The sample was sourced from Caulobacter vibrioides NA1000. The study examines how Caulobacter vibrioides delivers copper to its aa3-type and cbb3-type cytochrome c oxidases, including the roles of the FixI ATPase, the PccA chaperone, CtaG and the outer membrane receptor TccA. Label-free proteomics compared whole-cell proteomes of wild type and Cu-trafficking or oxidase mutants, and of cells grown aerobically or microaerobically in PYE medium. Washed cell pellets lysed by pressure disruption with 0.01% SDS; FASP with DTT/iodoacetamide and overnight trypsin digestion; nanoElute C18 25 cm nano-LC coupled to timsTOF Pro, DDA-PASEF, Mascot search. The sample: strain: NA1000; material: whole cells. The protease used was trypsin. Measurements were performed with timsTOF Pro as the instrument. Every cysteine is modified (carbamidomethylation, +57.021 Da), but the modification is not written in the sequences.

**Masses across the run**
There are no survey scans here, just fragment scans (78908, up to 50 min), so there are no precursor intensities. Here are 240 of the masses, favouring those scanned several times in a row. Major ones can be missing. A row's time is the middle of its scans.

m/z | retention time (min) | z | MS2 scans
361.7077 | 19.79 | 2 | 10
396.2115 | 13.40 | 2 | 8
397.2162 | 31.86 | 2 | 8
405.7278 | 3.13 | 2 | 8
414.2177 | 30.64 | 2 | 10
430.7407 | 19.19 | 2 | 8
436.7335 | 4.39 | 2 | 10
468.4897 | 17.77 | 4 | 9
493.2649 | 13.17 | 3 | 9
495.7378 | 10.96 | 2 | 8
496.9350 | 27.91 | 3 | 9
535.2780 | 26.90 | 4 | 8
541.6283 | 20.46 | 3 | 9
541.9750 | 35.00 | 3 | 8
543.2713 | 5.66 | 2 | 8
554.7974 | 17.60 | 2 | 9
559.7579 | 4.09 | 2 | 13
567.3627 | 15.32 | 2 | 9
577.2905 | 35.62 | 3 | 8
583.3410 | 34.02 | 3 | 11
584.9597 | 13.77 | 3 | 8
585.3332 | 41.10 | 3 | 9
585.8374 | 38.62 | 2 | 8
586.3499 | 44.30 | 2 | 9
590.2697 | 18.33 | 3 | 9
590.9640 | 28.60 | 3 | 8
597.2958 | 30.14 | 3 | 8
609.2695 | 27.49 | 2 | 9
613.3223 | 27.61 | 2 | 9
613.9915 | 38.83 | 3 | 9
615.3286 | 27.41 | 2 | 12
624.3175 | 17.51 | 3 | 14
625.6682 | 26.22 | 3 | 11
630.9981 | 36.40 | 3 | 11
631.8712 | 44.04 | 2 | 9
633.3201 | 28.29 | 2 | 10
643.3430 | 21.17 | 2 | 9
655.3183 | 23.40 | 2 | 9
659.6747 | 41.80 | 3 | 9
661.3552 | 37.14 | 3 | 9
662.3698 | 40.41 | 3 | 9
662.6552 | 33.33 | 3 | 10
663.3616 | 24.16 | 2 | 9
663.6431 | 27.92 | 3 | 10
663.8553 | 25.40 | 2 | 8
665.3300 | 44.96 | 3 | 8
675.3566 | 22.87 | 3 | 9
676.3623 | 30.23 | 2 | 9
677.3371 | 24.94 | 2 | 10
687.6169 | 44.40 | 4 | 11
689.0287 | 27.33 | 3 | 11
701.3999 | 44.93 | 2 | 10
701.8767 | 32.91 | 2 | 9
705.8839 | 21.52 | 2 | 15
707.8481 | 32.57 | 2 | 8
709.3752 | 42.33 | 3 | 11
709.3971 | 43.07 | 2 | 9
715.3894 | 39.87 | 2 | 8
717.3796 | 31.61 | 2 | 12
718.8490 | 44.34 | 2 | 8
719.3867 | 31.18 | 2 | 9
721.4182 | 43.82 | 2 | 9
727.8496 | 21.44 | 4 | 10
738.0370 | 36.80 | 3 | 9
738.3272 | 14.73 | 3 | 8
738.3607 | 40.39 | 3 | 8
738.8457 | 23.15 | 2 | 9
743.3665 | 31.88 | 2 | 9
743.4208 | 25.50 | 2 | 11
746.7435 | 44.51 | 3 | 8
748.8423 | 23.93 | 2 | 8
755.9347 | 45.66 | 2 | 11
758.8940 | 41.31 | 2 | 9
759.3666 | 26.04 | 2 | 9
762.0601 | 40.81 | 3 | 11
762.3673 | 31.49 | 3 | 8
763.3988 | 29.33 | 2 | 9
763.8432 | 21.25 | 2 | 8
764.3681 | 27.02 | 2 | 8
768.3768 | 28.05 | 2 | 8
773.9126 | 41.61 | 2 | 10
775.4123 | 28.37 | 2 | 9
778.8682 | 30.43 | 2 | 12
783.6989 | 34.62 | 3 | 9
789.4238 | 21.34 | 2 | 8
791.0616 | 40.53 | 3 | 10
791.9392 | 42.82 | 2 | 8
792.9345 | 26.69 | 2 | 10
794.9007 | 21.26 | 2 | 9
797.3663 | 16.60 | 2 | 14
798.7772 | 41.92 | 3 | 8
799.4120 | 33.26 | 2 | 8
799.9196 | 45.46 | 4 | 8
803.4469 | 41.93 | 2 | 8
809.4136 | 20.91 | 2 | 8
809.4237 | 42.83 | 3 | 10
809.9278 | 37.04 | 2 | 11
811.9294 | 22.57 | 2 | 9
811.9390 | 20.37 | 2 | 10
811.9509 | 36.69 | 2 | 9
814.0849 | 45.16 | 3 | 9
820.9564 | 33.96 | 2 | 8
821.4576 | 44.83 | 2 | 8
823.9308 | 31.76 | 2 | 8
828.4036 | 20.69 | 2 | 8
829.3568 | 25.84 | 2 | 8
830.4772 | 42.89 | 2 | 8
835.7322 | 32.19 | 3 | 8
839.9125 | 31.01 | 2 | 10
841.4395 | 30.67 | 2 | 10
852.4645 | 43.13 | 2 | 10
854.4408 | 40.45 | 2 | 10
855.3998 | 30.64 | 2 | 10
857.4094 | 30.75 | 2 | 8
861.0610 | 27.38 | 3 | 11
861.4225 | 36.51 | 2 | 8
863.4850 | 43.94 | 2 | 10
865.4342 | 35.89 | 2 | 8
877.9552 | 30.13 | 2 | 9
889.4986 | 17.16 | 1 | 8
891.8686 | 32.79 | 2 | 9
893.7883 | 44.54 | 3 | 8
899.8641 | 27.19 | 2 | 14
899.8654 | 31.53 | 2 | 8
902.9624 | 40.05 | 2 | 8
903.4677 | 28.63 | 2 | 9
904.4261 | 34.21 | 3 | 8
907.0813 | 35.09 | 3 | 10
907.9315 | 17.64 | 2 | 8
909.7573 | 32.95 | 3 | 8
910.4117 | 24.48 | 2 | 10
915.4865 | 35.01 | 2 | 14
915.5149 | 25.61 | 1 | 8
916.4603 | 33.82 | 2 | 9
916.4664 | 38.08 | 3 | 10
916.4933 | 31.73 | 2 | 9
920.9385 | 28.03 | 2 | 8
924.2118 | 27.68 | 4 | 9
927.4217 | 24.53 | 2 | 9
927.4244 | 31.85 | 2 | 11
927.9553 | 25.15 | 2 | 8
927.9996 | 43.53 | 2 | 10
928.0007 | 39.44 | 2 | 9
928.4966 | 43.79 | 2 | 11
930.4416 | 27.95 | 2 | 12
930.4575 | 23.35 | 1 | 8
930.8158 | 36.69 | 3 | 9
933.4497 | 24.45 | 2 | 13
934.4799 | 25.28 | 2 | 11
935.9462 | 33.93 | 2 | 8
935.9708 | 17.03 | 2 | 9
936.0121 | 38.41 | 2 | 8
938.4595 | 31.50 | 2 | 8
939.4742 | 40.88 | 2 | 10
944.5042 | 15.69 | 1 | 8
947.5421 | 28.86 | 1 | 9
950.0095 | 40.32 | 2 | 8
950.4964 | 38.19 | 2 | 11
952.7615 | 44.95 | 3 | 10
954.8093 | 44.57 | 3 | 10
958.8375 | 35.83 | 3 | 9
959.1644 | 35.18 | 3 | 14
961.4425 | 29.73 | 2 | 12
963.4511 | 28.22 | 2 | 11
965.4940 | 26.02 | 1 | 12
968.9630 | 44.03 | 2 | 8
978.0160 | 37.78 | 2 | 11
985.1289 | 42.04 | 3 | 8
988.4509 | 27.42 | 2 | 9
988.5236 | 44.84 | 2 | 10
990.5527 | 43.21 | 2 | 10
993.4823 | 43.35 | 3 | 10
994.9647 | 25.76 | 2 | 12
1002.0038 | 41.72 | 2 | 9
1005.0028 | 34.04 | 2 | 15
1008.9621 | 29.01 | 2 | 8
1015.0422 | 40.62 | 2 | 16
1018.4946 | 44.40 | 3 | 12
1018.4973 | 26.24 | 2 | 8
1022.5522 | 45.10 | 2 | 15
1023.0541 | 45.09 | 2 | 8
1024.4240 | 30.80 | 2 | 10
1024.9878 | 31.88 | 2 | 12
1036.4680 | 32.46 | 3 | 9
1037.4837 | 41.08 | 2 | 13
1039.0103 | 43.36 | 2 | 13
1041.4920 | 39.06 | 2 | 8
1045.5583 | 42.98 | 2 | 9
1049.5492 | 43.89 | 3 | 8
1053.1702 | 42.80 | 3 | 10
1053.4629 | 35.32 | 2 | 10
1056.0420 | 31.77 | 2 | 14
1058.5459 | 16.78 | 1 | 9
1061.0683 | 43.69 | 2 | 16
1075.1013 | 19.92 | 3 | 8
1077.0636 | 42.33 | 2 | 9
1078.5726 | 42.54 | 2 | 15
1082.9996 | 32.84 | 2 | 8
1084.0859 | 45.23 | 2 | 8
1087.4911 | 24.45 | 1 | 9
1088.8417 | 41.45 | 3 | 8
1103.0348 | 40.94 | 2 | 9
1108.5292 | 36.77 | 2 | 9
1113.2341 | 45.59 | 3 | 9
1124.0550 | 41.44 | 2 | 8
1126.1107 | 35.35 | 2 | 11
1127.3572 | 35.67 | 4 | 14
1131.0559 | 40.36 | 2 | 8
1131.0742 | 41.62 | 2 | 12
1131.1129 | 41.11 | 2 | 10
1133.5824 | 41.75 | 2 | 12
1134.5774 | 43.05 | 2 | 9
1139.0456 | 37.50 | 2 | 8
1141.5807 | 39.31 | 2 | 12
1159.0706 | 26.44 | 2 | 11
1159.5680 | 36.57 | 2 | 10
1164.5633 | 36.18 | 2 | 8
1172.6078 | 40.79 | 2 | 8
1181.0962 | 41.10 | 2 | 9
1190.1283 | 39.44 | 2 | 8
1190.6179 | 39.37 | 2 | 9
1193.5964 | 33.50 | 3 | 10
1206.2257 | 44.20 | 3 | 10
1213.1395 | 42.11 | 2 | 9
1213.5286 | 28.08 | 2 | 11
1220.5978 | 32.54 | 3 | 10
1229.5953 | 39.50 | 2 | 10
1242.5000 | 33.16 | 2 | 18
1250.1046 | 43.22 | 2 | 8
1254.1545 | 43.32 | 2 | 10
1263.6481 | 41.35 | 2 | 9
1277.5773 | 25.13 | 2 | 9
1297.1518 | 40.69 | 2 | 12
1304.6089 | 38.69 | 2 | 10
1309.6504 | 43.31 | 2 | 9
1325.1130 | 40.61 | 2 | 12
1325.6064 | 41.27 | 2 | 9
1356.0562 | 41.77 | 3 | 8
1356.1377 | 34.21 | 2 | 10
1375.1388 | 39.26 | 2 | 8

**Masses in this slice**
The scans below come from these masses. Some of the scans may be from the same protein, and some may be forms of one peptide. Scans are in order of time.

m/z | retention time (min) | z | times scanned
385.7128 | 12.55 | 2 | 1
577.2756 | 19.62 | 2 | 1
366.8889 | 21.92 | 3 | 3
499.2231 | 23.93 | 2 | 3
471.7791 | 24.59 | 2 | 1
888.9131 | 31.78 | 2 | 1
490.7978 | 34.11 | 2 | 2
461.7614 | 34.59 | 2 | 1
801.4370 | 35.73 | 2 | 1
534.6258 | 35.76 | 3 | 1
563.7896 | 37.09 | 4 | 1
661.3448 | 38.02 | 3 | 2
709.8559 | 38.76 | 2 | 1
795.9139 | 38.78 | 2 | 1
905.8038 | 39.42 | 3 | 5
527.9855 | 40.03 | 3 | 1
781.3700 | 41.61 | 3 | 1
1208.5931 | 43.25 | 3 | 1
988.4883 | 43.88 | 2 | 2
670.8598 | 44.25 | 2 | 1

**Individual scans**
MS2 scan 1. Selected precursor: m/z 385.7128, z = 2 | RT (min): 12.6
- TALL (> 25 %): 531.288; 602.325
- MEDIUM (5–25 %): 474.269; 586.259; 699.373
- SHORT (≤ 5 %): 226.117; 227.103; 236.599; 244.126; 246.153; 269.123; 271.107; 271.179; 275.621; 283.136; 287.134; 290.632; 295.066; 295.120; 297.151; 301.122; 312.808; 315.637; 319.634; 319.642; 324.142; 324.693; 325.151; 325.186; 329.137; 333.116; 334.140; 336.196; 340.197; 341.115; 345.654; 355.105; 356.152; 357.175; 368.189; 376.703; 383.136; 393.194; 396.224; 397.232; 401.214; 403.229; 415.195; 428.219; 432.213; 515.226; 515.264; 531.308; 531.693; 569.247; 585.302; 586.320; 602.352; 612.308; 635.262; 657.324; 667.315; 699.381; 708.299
Interpretation: APAGAVER, 0.95
Annotated peaks:
y3	403.229
y4	474.269
y5	531.288
y6	602.325
y7	699.381
b4	297.151
b5	368.189
y2-NH3	287.134
y6-NH3	585.302
a5	340.197
precursor-H2O 2+	376.703
int. PAG	226.117
int. GAVE	357.175
int. PAGAV	396.224

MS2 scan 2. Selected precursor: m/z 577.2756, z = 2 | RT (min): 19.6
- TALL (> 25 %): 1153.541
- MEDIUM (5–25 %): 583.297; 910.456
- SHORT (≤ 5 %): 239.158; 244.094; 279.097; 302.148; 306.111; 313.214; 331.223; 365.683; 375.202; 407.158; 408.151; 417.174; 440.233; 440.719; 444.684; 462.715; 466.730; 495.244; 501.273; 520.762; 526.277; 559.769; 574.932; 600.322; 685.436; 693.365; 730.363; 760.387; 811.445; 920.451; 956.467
Interpretation: AGDYFGPDRR, 0.90
Annotated peaks:
y2	331.223
y5	600.322
y7	910.456
b3	244.094
b4	407.158
y4-NH3	526.277
y5-NH3	583.297
y6-NH3	730.363
y6-NH3 2+	365.683
precursor	1153.541

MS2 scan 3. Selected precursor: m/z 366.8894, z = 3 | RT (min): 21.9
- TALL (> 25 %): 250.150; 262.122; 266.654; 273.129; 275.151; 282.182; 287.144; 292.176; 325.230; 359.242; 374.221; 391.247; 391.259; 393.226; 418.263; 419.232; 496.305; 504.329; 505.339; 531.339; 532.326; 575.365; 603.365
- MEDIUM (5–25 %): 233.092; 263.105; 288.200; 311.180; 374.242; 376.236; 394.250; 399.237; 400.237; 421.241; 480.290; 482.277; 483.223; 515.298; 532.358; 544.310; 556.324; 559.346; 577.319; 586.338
Interpretation: RYVLAHALR, 0.99
Annotated peaks:
y2	288.200
y3	359.242
y4	496.305
b3	419.232
b4	532.326
b5	603.365
b4-NH3	515.298
b5-NH3	586.338
a2	292.176
a3	391.247
a4	504.329
a5	575.365
int. LAHA	393.226

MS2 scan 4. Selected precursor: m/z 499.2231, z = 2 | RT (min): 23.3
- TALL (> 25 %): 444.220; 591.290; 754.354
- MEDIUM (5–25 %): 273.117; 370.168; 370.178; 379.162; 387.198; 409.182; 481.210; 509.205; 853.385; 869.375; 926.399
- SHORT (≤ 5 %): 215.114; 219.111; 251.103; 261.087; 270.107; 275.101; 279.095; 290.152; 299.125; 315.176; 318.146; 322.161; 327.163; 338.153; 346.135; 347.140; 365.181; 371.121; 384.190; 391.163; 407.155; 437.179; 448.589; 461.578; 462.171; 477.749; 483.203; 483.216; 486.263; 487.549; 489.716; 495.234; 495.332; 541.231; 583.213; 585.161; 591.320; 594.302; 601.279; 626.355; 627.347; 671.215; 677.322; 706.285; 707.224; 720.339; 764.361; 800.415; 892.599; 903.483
Against scan 2, this peptide measures about 156.11 Da lighter. Recurring here: scan 2's b4. Moved by the same mass: scan 2's y5 to 444.220 (y4 here), y7 to 754.354 (y6 here).
Interpretation: AGDYFGPDR, 0.99
Annotated peaks:
y3	387.198
y4	444.220
y5	591.290
y6	754.354
y7	869.375
y8	926.399
b4	407.155
y2-NH3	273.117
y3-NH3	370.168
a4	379.162
int. GPD	270.107

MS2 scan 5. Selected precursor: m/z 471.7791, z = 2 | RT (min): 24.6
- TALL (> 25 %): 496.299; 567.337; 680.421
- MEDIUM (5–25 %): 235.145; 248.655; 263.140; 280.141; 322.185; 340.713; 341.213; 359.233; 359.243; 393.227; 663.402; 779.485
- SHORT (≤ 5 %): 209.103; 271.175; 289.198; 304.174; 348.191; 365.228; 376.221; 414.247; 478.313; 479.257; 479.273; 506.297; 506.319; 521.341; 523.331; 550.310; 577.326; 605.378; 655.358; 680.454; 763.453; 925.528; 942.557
Against scan 3, this peptide measures about 156.10 Da lighter. Recurring here: scan 3's y3 and y4. Moved by the same mass: scan 3's b4 to 376.221 (b3 here).
Interpretation: YVLAHALR, 0.99
Annotated peaks:
y3	359.243
y4	496.299
y4 2+	248.655
y5	567.337
y6	680.421
y6 2+	340.713
y7	779.485
b2	263.140
b3	376.221
b6	655.358
y2-NH3	271.175
y4-NH3	479.273
y5-NH3	550.310
y6-NH3	663.402
a2	235.145
precursor	942.557
int. AH	209.103
int. AHA	280.141
int. LAHA	393.227

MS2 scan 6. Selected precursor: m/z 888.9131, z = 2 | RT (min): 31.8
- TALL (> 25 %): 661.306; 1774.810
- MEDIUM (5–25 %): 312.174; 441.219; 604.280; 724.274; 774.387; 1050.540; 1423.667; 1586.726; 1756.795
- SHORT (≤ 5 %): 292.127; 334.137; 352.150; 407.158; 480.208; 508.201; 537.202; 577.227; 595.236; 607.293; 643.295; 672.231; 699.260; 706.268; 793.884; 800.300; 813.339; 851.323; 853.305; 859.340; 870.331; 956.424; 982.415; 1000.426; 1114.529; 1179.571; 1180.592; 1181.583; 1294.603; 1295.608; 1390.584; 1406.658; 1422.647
Interpretation: unidentified
Several fragments fit a peptide of similar m/z: STYQDEYILGYEHR, charge 2, m/z 887.41; its peaks: b3 352.150, y3 441.219, b4 480.208, b5 595.236, y4 604.280, y5 661.306, b6 724.274, y6 774.387, b8 1000.426, y8 1050.540, y10 1294.603

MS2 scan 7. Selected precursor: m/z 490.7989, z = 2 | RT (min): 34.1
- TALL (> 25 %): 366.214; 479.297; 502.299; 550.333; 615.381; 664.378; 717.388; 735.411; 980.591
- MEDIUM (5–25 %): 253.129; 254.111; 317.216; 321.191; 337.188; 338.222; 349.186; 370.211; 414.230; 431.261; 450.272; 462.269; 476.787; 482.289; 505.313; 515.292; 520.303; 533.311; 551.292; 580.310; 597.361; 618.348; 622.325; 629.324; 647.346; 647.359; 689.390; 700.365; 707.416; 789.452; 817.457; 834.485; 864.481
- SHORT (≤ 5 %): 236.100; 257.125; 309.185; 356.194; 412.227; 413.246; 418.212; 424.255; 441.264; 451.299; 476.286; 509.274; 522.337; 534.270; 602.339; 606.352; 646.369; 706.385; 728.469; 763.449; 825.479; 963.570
Interpretation: unknown

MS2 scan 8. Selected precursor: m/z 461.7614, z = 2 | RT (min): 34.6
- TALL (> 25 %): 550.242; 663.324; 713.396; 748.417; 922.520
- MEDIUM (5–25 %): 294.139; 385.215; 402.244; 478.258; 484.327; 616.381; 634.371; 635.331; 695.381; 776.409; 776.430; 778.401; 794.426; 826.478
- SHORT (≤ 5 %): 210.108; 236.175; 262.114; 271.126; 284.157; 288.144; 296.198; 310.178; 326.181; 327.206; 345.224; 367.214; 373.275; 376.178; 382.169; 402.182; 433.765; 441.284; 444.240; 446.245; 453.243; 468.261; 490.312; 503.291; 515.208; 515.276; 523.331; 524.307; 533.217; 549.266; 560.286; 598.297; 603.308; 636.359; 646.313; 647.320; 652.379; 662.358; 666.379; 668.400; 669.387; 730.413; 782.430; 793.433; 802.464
Interpretation: MRFDLLK, 0.80; alternatively anything else, 0.20
Annotated peaks:
y3	373.275
b2	288.144
b4	550.242
b5	663.324
b6	776.409
b2-NH3	271.126
b4-NH3	533.217
a5	635.331
a6	748.417
precursor-NH3 2+	453.243

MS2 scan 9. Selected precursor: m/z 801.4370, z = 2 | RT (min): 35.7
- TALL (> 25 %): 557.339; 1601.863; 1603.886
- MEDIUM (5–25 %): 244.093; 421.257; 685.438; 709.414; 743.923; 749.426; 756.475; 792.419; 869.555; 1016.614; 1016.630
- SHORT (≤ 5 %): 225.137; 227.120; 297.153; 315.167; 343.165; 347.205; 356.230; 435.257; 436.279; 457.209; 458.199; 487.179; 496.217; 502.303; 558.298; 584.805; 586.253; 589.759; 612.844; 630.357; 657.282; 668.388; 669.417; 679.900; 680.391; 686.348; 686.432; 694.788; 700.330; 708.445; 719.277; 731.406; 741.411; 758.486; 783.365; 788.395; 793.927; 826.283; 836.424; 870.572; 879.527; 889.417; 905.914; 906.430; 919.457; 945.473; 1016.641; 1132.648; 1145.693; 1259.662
Interpretation: DAGVNEFLAKPITAR, 0.99
Annotated peaks:
y3	347.205
y5	557.339
y6	685.438
y7	756.475
y8	869.555
y9	1016.630
y11 2+	630.357
y12 2+	679.900
y14 2+	743.923
b3	244.093
b4	343.165
b5	457.209
b6	586.253
a4	315.167
precursor-H2O 2+	792.419
precursor	1601.863

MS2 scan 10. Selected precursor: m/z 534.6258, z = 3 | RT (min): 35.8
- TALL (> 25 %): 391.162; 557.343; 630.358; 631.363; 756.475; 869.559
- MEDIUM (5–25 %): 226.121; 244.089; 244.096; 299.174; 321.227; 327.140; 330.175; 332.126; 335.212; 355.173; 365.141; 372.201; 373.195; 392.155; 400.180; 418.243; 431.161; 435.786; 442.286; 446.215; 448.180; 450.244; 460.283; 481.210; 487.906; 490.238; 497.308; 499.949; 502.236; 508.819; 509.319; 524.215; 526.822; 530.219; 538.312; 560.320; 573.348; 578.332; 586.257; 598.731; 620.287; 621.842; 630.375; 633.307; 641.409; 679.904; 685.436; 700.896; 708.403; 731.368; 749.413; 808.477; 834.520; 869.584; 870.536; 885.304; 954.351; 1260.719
The same neutral mass as scan 9, in a different charge state and at about the same time. Recurring here: that scan's b3, b6, y5, y6, y7, y8, y11 2+ and y12 2+.
Interpretation: DAGVNEFLAKPITAR, 0.99
Annotated peaks:
y4	460.283
y5	557.343
y6	685.436
y7	756.475
y8	869.559
y9 2+	508.819
y10 2+	573.348
y11 2+	630.358
y12 2+	679.904
y13 2+	708.403
b3	244.096
b6	586.257
y3-NH3	330.175
y4-H2O	442.286
y11-NH3 2+	621.842
int. NEF	391.162
y9 2+ iso1	509.319

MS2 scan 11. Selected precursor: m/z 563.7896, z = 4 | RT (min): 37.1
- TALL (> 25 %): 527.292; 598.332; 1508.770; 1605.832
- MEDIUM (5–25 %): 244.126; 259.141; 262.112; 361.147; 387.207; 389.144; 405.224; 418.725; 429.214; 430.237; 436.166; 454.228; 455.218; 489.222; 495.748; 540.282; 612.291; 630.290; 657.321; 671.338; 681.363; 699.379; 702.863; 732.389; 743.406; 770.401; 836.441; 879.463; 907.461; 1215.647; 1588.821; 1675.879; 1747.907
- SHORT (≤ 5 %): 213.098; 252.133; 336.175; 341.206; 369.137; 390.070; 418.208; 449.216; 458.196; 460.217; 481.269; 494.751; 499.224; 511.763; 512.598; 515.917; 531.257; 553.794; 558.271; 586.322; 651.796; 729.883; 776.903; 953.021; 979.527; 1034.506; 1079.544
Interpretation: FNSGVAAPFFGHLAHTAPGPTR, 0.90
Annotated peaks:
y4	430.237
y5	527.292
y6	598.332
y7	699.379
y8	836.441
y8 2+	418.725
y9	907.461
y13 2+	681.363
y14	1508.770
y15	1605.832
y17	1747.907
y2-NH3	259.141
y15-NH3	1588.821
b4-NH3	389.144
b6-H2O	558.271
b7-NH3	630.290
int. PGP	252.133
int. PFFG	449.216
int. FFGH	489.222

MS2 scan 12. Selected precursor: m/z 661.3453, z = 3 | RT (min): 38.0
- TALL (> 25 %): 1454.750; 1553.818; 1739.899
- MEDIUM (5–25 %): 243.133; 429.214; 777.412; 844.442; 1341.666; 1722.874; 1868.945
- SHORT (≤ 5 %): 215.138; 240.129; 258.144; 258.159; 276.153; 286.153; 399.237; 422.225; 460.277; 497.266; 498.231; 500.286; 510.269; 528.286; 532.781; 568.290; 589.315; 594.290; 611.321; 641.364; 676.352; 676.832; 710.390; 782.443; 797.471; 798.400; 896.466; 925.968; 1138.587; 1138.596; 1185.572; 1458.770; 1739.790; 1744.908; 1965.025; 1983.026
Interpretation: LEWVLRPEDPASEAIEK, 0.99
Annotated peaks:
y2	276.153
y4	460.277
y5	589.315
y6	676.352
y8	844.442
y11	1185.572
y12	1341.666
y13	1454.750
y14	1553.818
y14 2+	777.412
y15	1739.899
y16	1868.945
b2	243.133
b3	429.214
b4	528.286
b5	641.364
b6	797.471
b6 2+	399.237
b9	1138.587
y2-H2O	258.144
y15-NH3	1722.874
y16-H2O 2+	925.968
b4-H2O	510.269
a2	215.138
a4	500.286
int. WV-CO	258.159
int. WV	286.153
int. RPED	498.231

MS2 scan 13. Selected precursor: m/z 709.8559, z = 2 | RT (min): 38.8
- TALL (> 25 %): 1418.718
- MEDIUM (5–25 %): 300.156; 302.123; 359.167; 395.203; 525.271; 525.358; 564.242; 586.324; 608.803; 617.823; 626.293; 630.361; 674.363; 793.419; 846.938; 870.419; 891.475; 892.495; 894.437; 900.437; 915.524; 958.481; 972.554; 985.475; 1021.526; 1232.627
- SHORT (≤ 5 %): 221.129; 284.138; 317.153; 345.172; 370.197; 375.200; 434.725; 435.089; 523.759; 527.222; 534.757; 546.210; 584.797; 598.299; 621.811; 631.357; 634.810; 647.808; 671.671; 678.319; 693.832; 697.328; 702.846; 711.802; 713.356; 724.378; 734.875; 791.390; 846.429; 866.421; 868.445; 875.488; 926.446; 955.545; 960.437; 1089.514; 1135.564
Interpretation: WPNEVYAALAER, 0.99
Annotated peaks:
y3	375.200
y6	630.361
y7	793.419
y8	892.495
y9	1021.526
y10	1135.564
y11	1232.627
b2	284.138
b4	527.222
b5	626.293
a5	598.299

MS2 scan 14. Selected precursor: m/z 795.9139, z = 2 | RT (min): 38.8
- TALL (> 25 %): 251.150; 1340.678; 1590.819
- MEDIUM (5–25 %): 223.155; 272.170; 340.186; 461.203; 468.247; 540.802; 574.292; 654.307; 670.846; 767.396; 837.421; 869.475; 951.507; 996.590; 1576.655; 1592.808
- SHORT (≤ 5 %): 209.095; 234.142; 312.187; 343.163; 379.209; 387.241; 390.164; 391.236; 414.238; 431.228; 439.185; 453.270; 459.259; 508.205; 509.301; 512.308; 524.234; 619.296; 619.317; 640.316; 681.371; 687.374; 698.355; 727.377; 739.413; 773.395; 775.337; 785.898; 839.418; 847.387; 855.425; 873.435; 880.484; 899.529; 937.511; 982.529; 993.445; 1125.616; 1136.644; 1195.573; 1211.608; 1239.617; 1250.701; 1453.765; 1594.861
Interpretation: HLPYEAILGESFSK, 0.99
Annotated peaks:
y2	234.142
y4	468.247
y6	654.307
y7	767.396
y8	880.484
y9	951.507
y12	1340.678
y12 2+	670.846
y13	1453.765
y13 2+	727.377
b2	251.150
b5	640.316
b8	937.511
a2	223.155
precursor	1590.819
int. PYEA	461.203
int. PYEAI	574.292
int. PYEAIL	687.374

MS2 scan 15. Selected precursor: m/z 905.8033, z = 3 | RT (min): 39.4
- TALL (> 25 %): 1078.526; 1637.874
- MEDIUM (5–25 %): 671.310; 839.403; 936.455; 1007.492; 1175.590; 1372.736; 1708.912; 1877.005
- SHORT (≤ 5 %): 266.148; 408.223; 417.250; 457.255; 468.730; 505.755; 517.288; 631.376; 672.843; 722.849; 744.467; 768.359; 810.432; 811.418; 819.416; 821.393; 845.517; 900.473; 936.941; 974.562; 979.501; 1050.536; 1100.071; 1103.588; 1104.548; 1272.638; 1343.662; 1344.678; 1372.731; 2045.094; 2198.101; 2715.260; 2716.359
Interpretation: RQDAAEPAPAAPPAPTAEETLLTEIR, 0.99
Annotated peaks:
y3	417.250
y5	631.376
y6	744.467
y7	845.517
y8	974.562
y9	1103.588
y12	1372.731
y15	1637.874
y16	1708.912
y18	1877.005
y20	2045.094
b6	671.310
b7	768.359
b8	839.403
b9	936.455
b9 2+	468.730
b10	1007.492
b11	1078.526
b12	1175.590
b13	1272.638
b14	1343.662
b22	2198.101
y15-H2O 2+	810.432
b8-H2O	821.393
a10	979.501
a11	1050.536
int. PAP	266.148
int. PAPAA	408.223

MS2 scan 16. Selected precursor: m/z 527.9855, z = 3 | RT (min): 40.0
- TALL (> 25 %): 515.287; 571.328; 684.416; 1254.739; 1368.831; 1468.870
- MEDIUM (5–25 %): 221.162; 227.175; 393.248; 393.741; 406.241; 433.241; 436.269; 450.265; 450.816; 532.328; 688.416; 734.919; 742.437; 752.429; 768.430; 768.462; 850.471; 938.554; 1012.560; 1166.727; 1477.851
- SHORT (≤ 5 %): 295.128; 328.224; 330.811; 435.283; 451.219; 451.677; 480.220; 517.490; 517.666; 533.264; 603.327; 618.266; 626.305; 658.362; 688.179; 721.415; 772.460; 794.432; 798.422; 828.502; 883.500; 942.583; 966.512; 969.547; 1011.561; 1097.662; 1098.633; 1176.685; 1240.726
Interpretation: LTLLIENPRPFIR, 0.99
Annotated peaks:
y4	532.328
y5	688.416
y6 2+	393.248
y7 2+	450.265
y9 2+	571.328
y10	1254.739
y11 2+	684.416
y12	1468.870
b3	328.224
y6-NH3	768.462
int. LL	227.175

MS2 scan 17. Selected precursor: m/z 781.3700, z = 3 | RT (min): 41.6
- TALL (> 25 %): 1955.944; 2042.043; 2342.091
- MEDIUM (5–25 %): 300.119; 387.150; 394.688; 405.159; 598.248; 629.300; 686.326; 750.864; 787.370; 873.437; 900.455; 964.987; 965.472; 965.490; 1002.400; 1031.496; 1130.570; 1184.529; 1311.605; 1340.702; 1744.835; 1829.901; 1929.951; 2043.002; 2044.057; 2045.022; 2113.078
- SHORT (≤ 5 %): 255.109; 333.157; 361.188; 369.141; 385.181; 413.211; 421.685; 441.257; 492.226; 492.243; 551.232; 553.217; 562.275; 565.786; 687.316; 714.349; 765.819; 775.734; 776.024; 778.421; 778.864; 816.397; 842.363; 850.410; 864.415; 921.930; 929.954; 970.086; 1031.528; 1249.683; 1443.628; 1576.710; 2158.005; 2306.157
Interpretation: SPDSPNPFCPIVMITGHSTER, 0.99
Annotated peaks:
y4	492.243
y5	629.300
y6	686.326
y7	787.370
y8	900.455
y9	1031.496
y10	1130.570
y10 2+	565.786
y12	1340.702
y13 2+	750.864
y15	1744.835
y16 2+	929.954
y17	1955.944
y18	2043.002
y19	2158.005
b3	300.119
b4	387.150
b6	598.248
b8	842.363
b9	1002.400
b12	1311.605
y7-H2O 2+	385.181
y15-NH3 2+	864.415
b4-H2O	369.141
precursor	2342.091
int. PFC	405.159
int. PIVM	441.257
Probable co-eluting peptide: NNAIVCNIGHFDSEIQIAGLR, charge 3, m/z 781.06; its peaks: b4 413.211, y16 1829.901, y18 2042.043, y19 2113.078

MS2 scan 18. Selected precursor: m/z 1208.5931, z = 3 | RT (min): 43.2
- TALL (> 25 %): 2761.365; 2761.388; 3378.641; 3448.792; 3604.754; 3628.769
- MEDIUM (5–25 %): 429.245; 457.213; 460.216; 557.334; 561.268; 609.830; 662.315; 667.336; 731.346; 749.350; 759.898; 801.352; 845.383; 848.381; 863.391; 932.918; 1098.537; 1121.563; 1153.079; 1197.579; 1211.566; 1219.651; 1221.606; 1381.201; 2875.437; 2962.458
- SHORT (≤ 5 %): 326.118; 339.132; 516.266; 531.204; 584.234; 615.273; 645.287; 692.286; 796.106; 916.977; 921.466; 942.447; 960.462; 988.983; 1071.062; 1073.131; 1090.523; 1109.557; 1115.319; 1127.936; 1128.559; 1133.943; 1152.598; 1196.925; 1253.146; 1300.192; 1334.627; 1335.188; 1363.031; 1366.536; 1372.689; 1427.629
Interpretation: none found

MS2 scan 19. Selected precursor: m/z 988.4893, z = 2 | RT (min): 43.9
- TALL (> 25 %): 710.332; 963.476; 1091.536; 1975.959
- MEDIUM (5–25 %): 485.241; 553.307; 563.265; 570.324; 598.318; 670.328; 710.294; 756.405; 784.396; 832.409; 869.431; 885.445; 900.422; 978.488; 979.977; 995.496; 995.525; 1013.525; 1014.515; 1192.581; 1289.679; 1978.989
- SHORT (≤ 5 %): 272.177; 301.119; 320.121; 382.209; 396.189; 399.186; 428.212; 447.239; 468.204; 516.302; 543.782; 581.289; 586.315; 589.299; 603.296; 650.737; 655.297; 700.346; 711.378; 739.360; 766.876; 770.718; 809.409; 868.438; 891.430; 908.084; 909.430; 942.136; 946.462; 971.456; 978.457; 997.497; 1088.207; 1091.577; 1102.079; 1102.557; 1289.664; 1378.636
Interpretation: IAENGLWTQPGVFSWDR, 0.99
Annotated peaks:
y4	563.265
y5	710.332
y6	809.409
y8	963.476
y9	1091.536
y10	1192.581
y11	1378.636
b4	428.212
b5	485.241
b6	598.318
b7	784.396
b8	885.445
b9	1013.525
y8-NH3	946.462
b5-NH3	468.204
b6-NH3	581.289
b8-NH3	868.438
b9-H2O	995.496
a7	756.405
precursor-NH3 2+	979.977
int. ENG	301.119
int. QPGV	382.209

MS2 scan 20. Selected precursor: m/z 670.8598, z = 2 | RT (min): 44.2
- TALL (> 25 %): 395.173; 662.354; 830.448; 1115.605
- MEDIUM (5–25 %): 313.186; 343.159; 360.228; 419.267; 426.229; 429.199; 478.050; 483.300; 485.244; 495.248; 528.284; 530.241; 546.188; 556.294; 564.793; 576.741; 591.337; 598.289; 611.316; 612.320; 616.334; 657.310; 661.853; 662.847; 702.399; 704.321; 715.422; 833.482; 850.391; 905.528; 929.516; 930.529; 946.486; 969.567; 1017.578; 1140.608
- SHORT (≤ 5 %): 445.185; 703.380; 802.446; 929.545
Interpretation: QPWVQDLLWR, 0.90
Annotated peaks:
y5	702.399
y6	830.448
y7	929.516
y8	1115.605
b3-NH3	395.173
precursor-H2O 2+	661.853
precursor-NH3 2+	662.354
int. VQD	343.159
int. DLLW	528.284

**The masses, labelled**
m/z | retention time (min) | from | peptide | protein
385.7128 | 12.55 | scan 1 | APAGAVER | 16S rRNA m(2)G 1207 methyltransferase RsmC (A0A0H3C929)
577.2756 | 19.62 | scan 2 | AGDYFGPDRR | cleE
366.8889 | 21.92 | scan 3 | RYVLAHALR | 16S rRNA m(2)G 1207 methyltransferase RsmC (A0A0H3C929)
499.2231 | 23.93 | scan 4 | AGDYFGPDR | cleE
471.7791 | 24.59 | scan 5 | YVLAHALR | 16S rRNA m(2)G 1207 methyltransferase RsmC (A0A0H3C929)
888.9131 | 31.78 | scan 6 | not assigned | -
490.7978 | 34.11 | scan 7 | not assigned | -
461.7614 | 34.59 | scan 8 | MRFDLLK (uncertain) | cleE, if the peptide is right
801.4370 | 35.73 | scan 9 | DAGVNEFLAKPITAR | cleE
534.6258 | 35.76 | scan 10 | DAGVNEFLAKPITAR | cleE
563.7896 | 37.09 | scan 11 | FNSGVAAPFFGHLAHTAPGPTR | Lipid A biosynthesis lauroyl acyltransferase (A0A0H3C8T4)
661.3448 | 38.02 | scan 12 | LEWVLRPEDPASEAIEK | mscL
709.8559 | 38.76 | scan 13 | WPNEVYAALAER | Lipid A biosynthesis lauroyl acyltransferase (A0A0H3C8T4)
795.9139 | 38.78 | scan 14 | HLPYEAILGESFSK | 16S rRNA m(2)G 1207 methyltransferase RsmC (A0A0H3C929)
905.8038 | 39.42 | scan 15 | RQDAAEPAPAAPPAPTAEETLLTEIR | mscL
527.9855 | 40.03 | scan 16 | LTLLIENPRPFIR | cleE
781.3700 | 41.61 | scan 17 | SPDSPNPFCPIVMITGHSTER | cleE
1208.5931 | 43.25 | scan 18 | not assigned | -
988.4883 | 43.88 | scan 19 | IAENGLWTQPGVFSWDR | 16S rRNA m(2)G 1207 methyltransferase RsmC (A0A0H3C929)
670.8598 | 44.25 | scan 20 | QPWVQDLLWR | Lipid A biosynthesis lauroyl acyltransferase (A0A0H3C8T4)

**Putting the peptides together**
- Scans 1, 3, 5, 14 and 19: 5 peptides of 16S rRNA m(2)G 1207 methyltransferase RsmC (CCNA_01914, A0A0H3C929). These scans cover residues 51-67, 133-149 and 272-285 of its 302 residues.
- Scans 2, 4, 9, 10, 16 and 17: 5 peptides of Two-component receiver protein CleE (cleE, A0A0H3CCP9). These scans cover residues 75-95, 102-116 and 122-144 of its 180 residues. Scan 8 may belong here too.
- Scans 11, 13 and 20: 3 peptides of Lipid A biosynthesis lauroyl acyltransferase (CCNA_02333, A0A0H3C8T4). These scans cover residues 6-15, 203-224 and 295-306 of its 314 residues.
- Scans 12 and 15: 2 peptides of Large-conductance mechanosensitive channel (mscL, B8H6A4). These scans cover residues 57-73 and 107-132 of its 139 residues.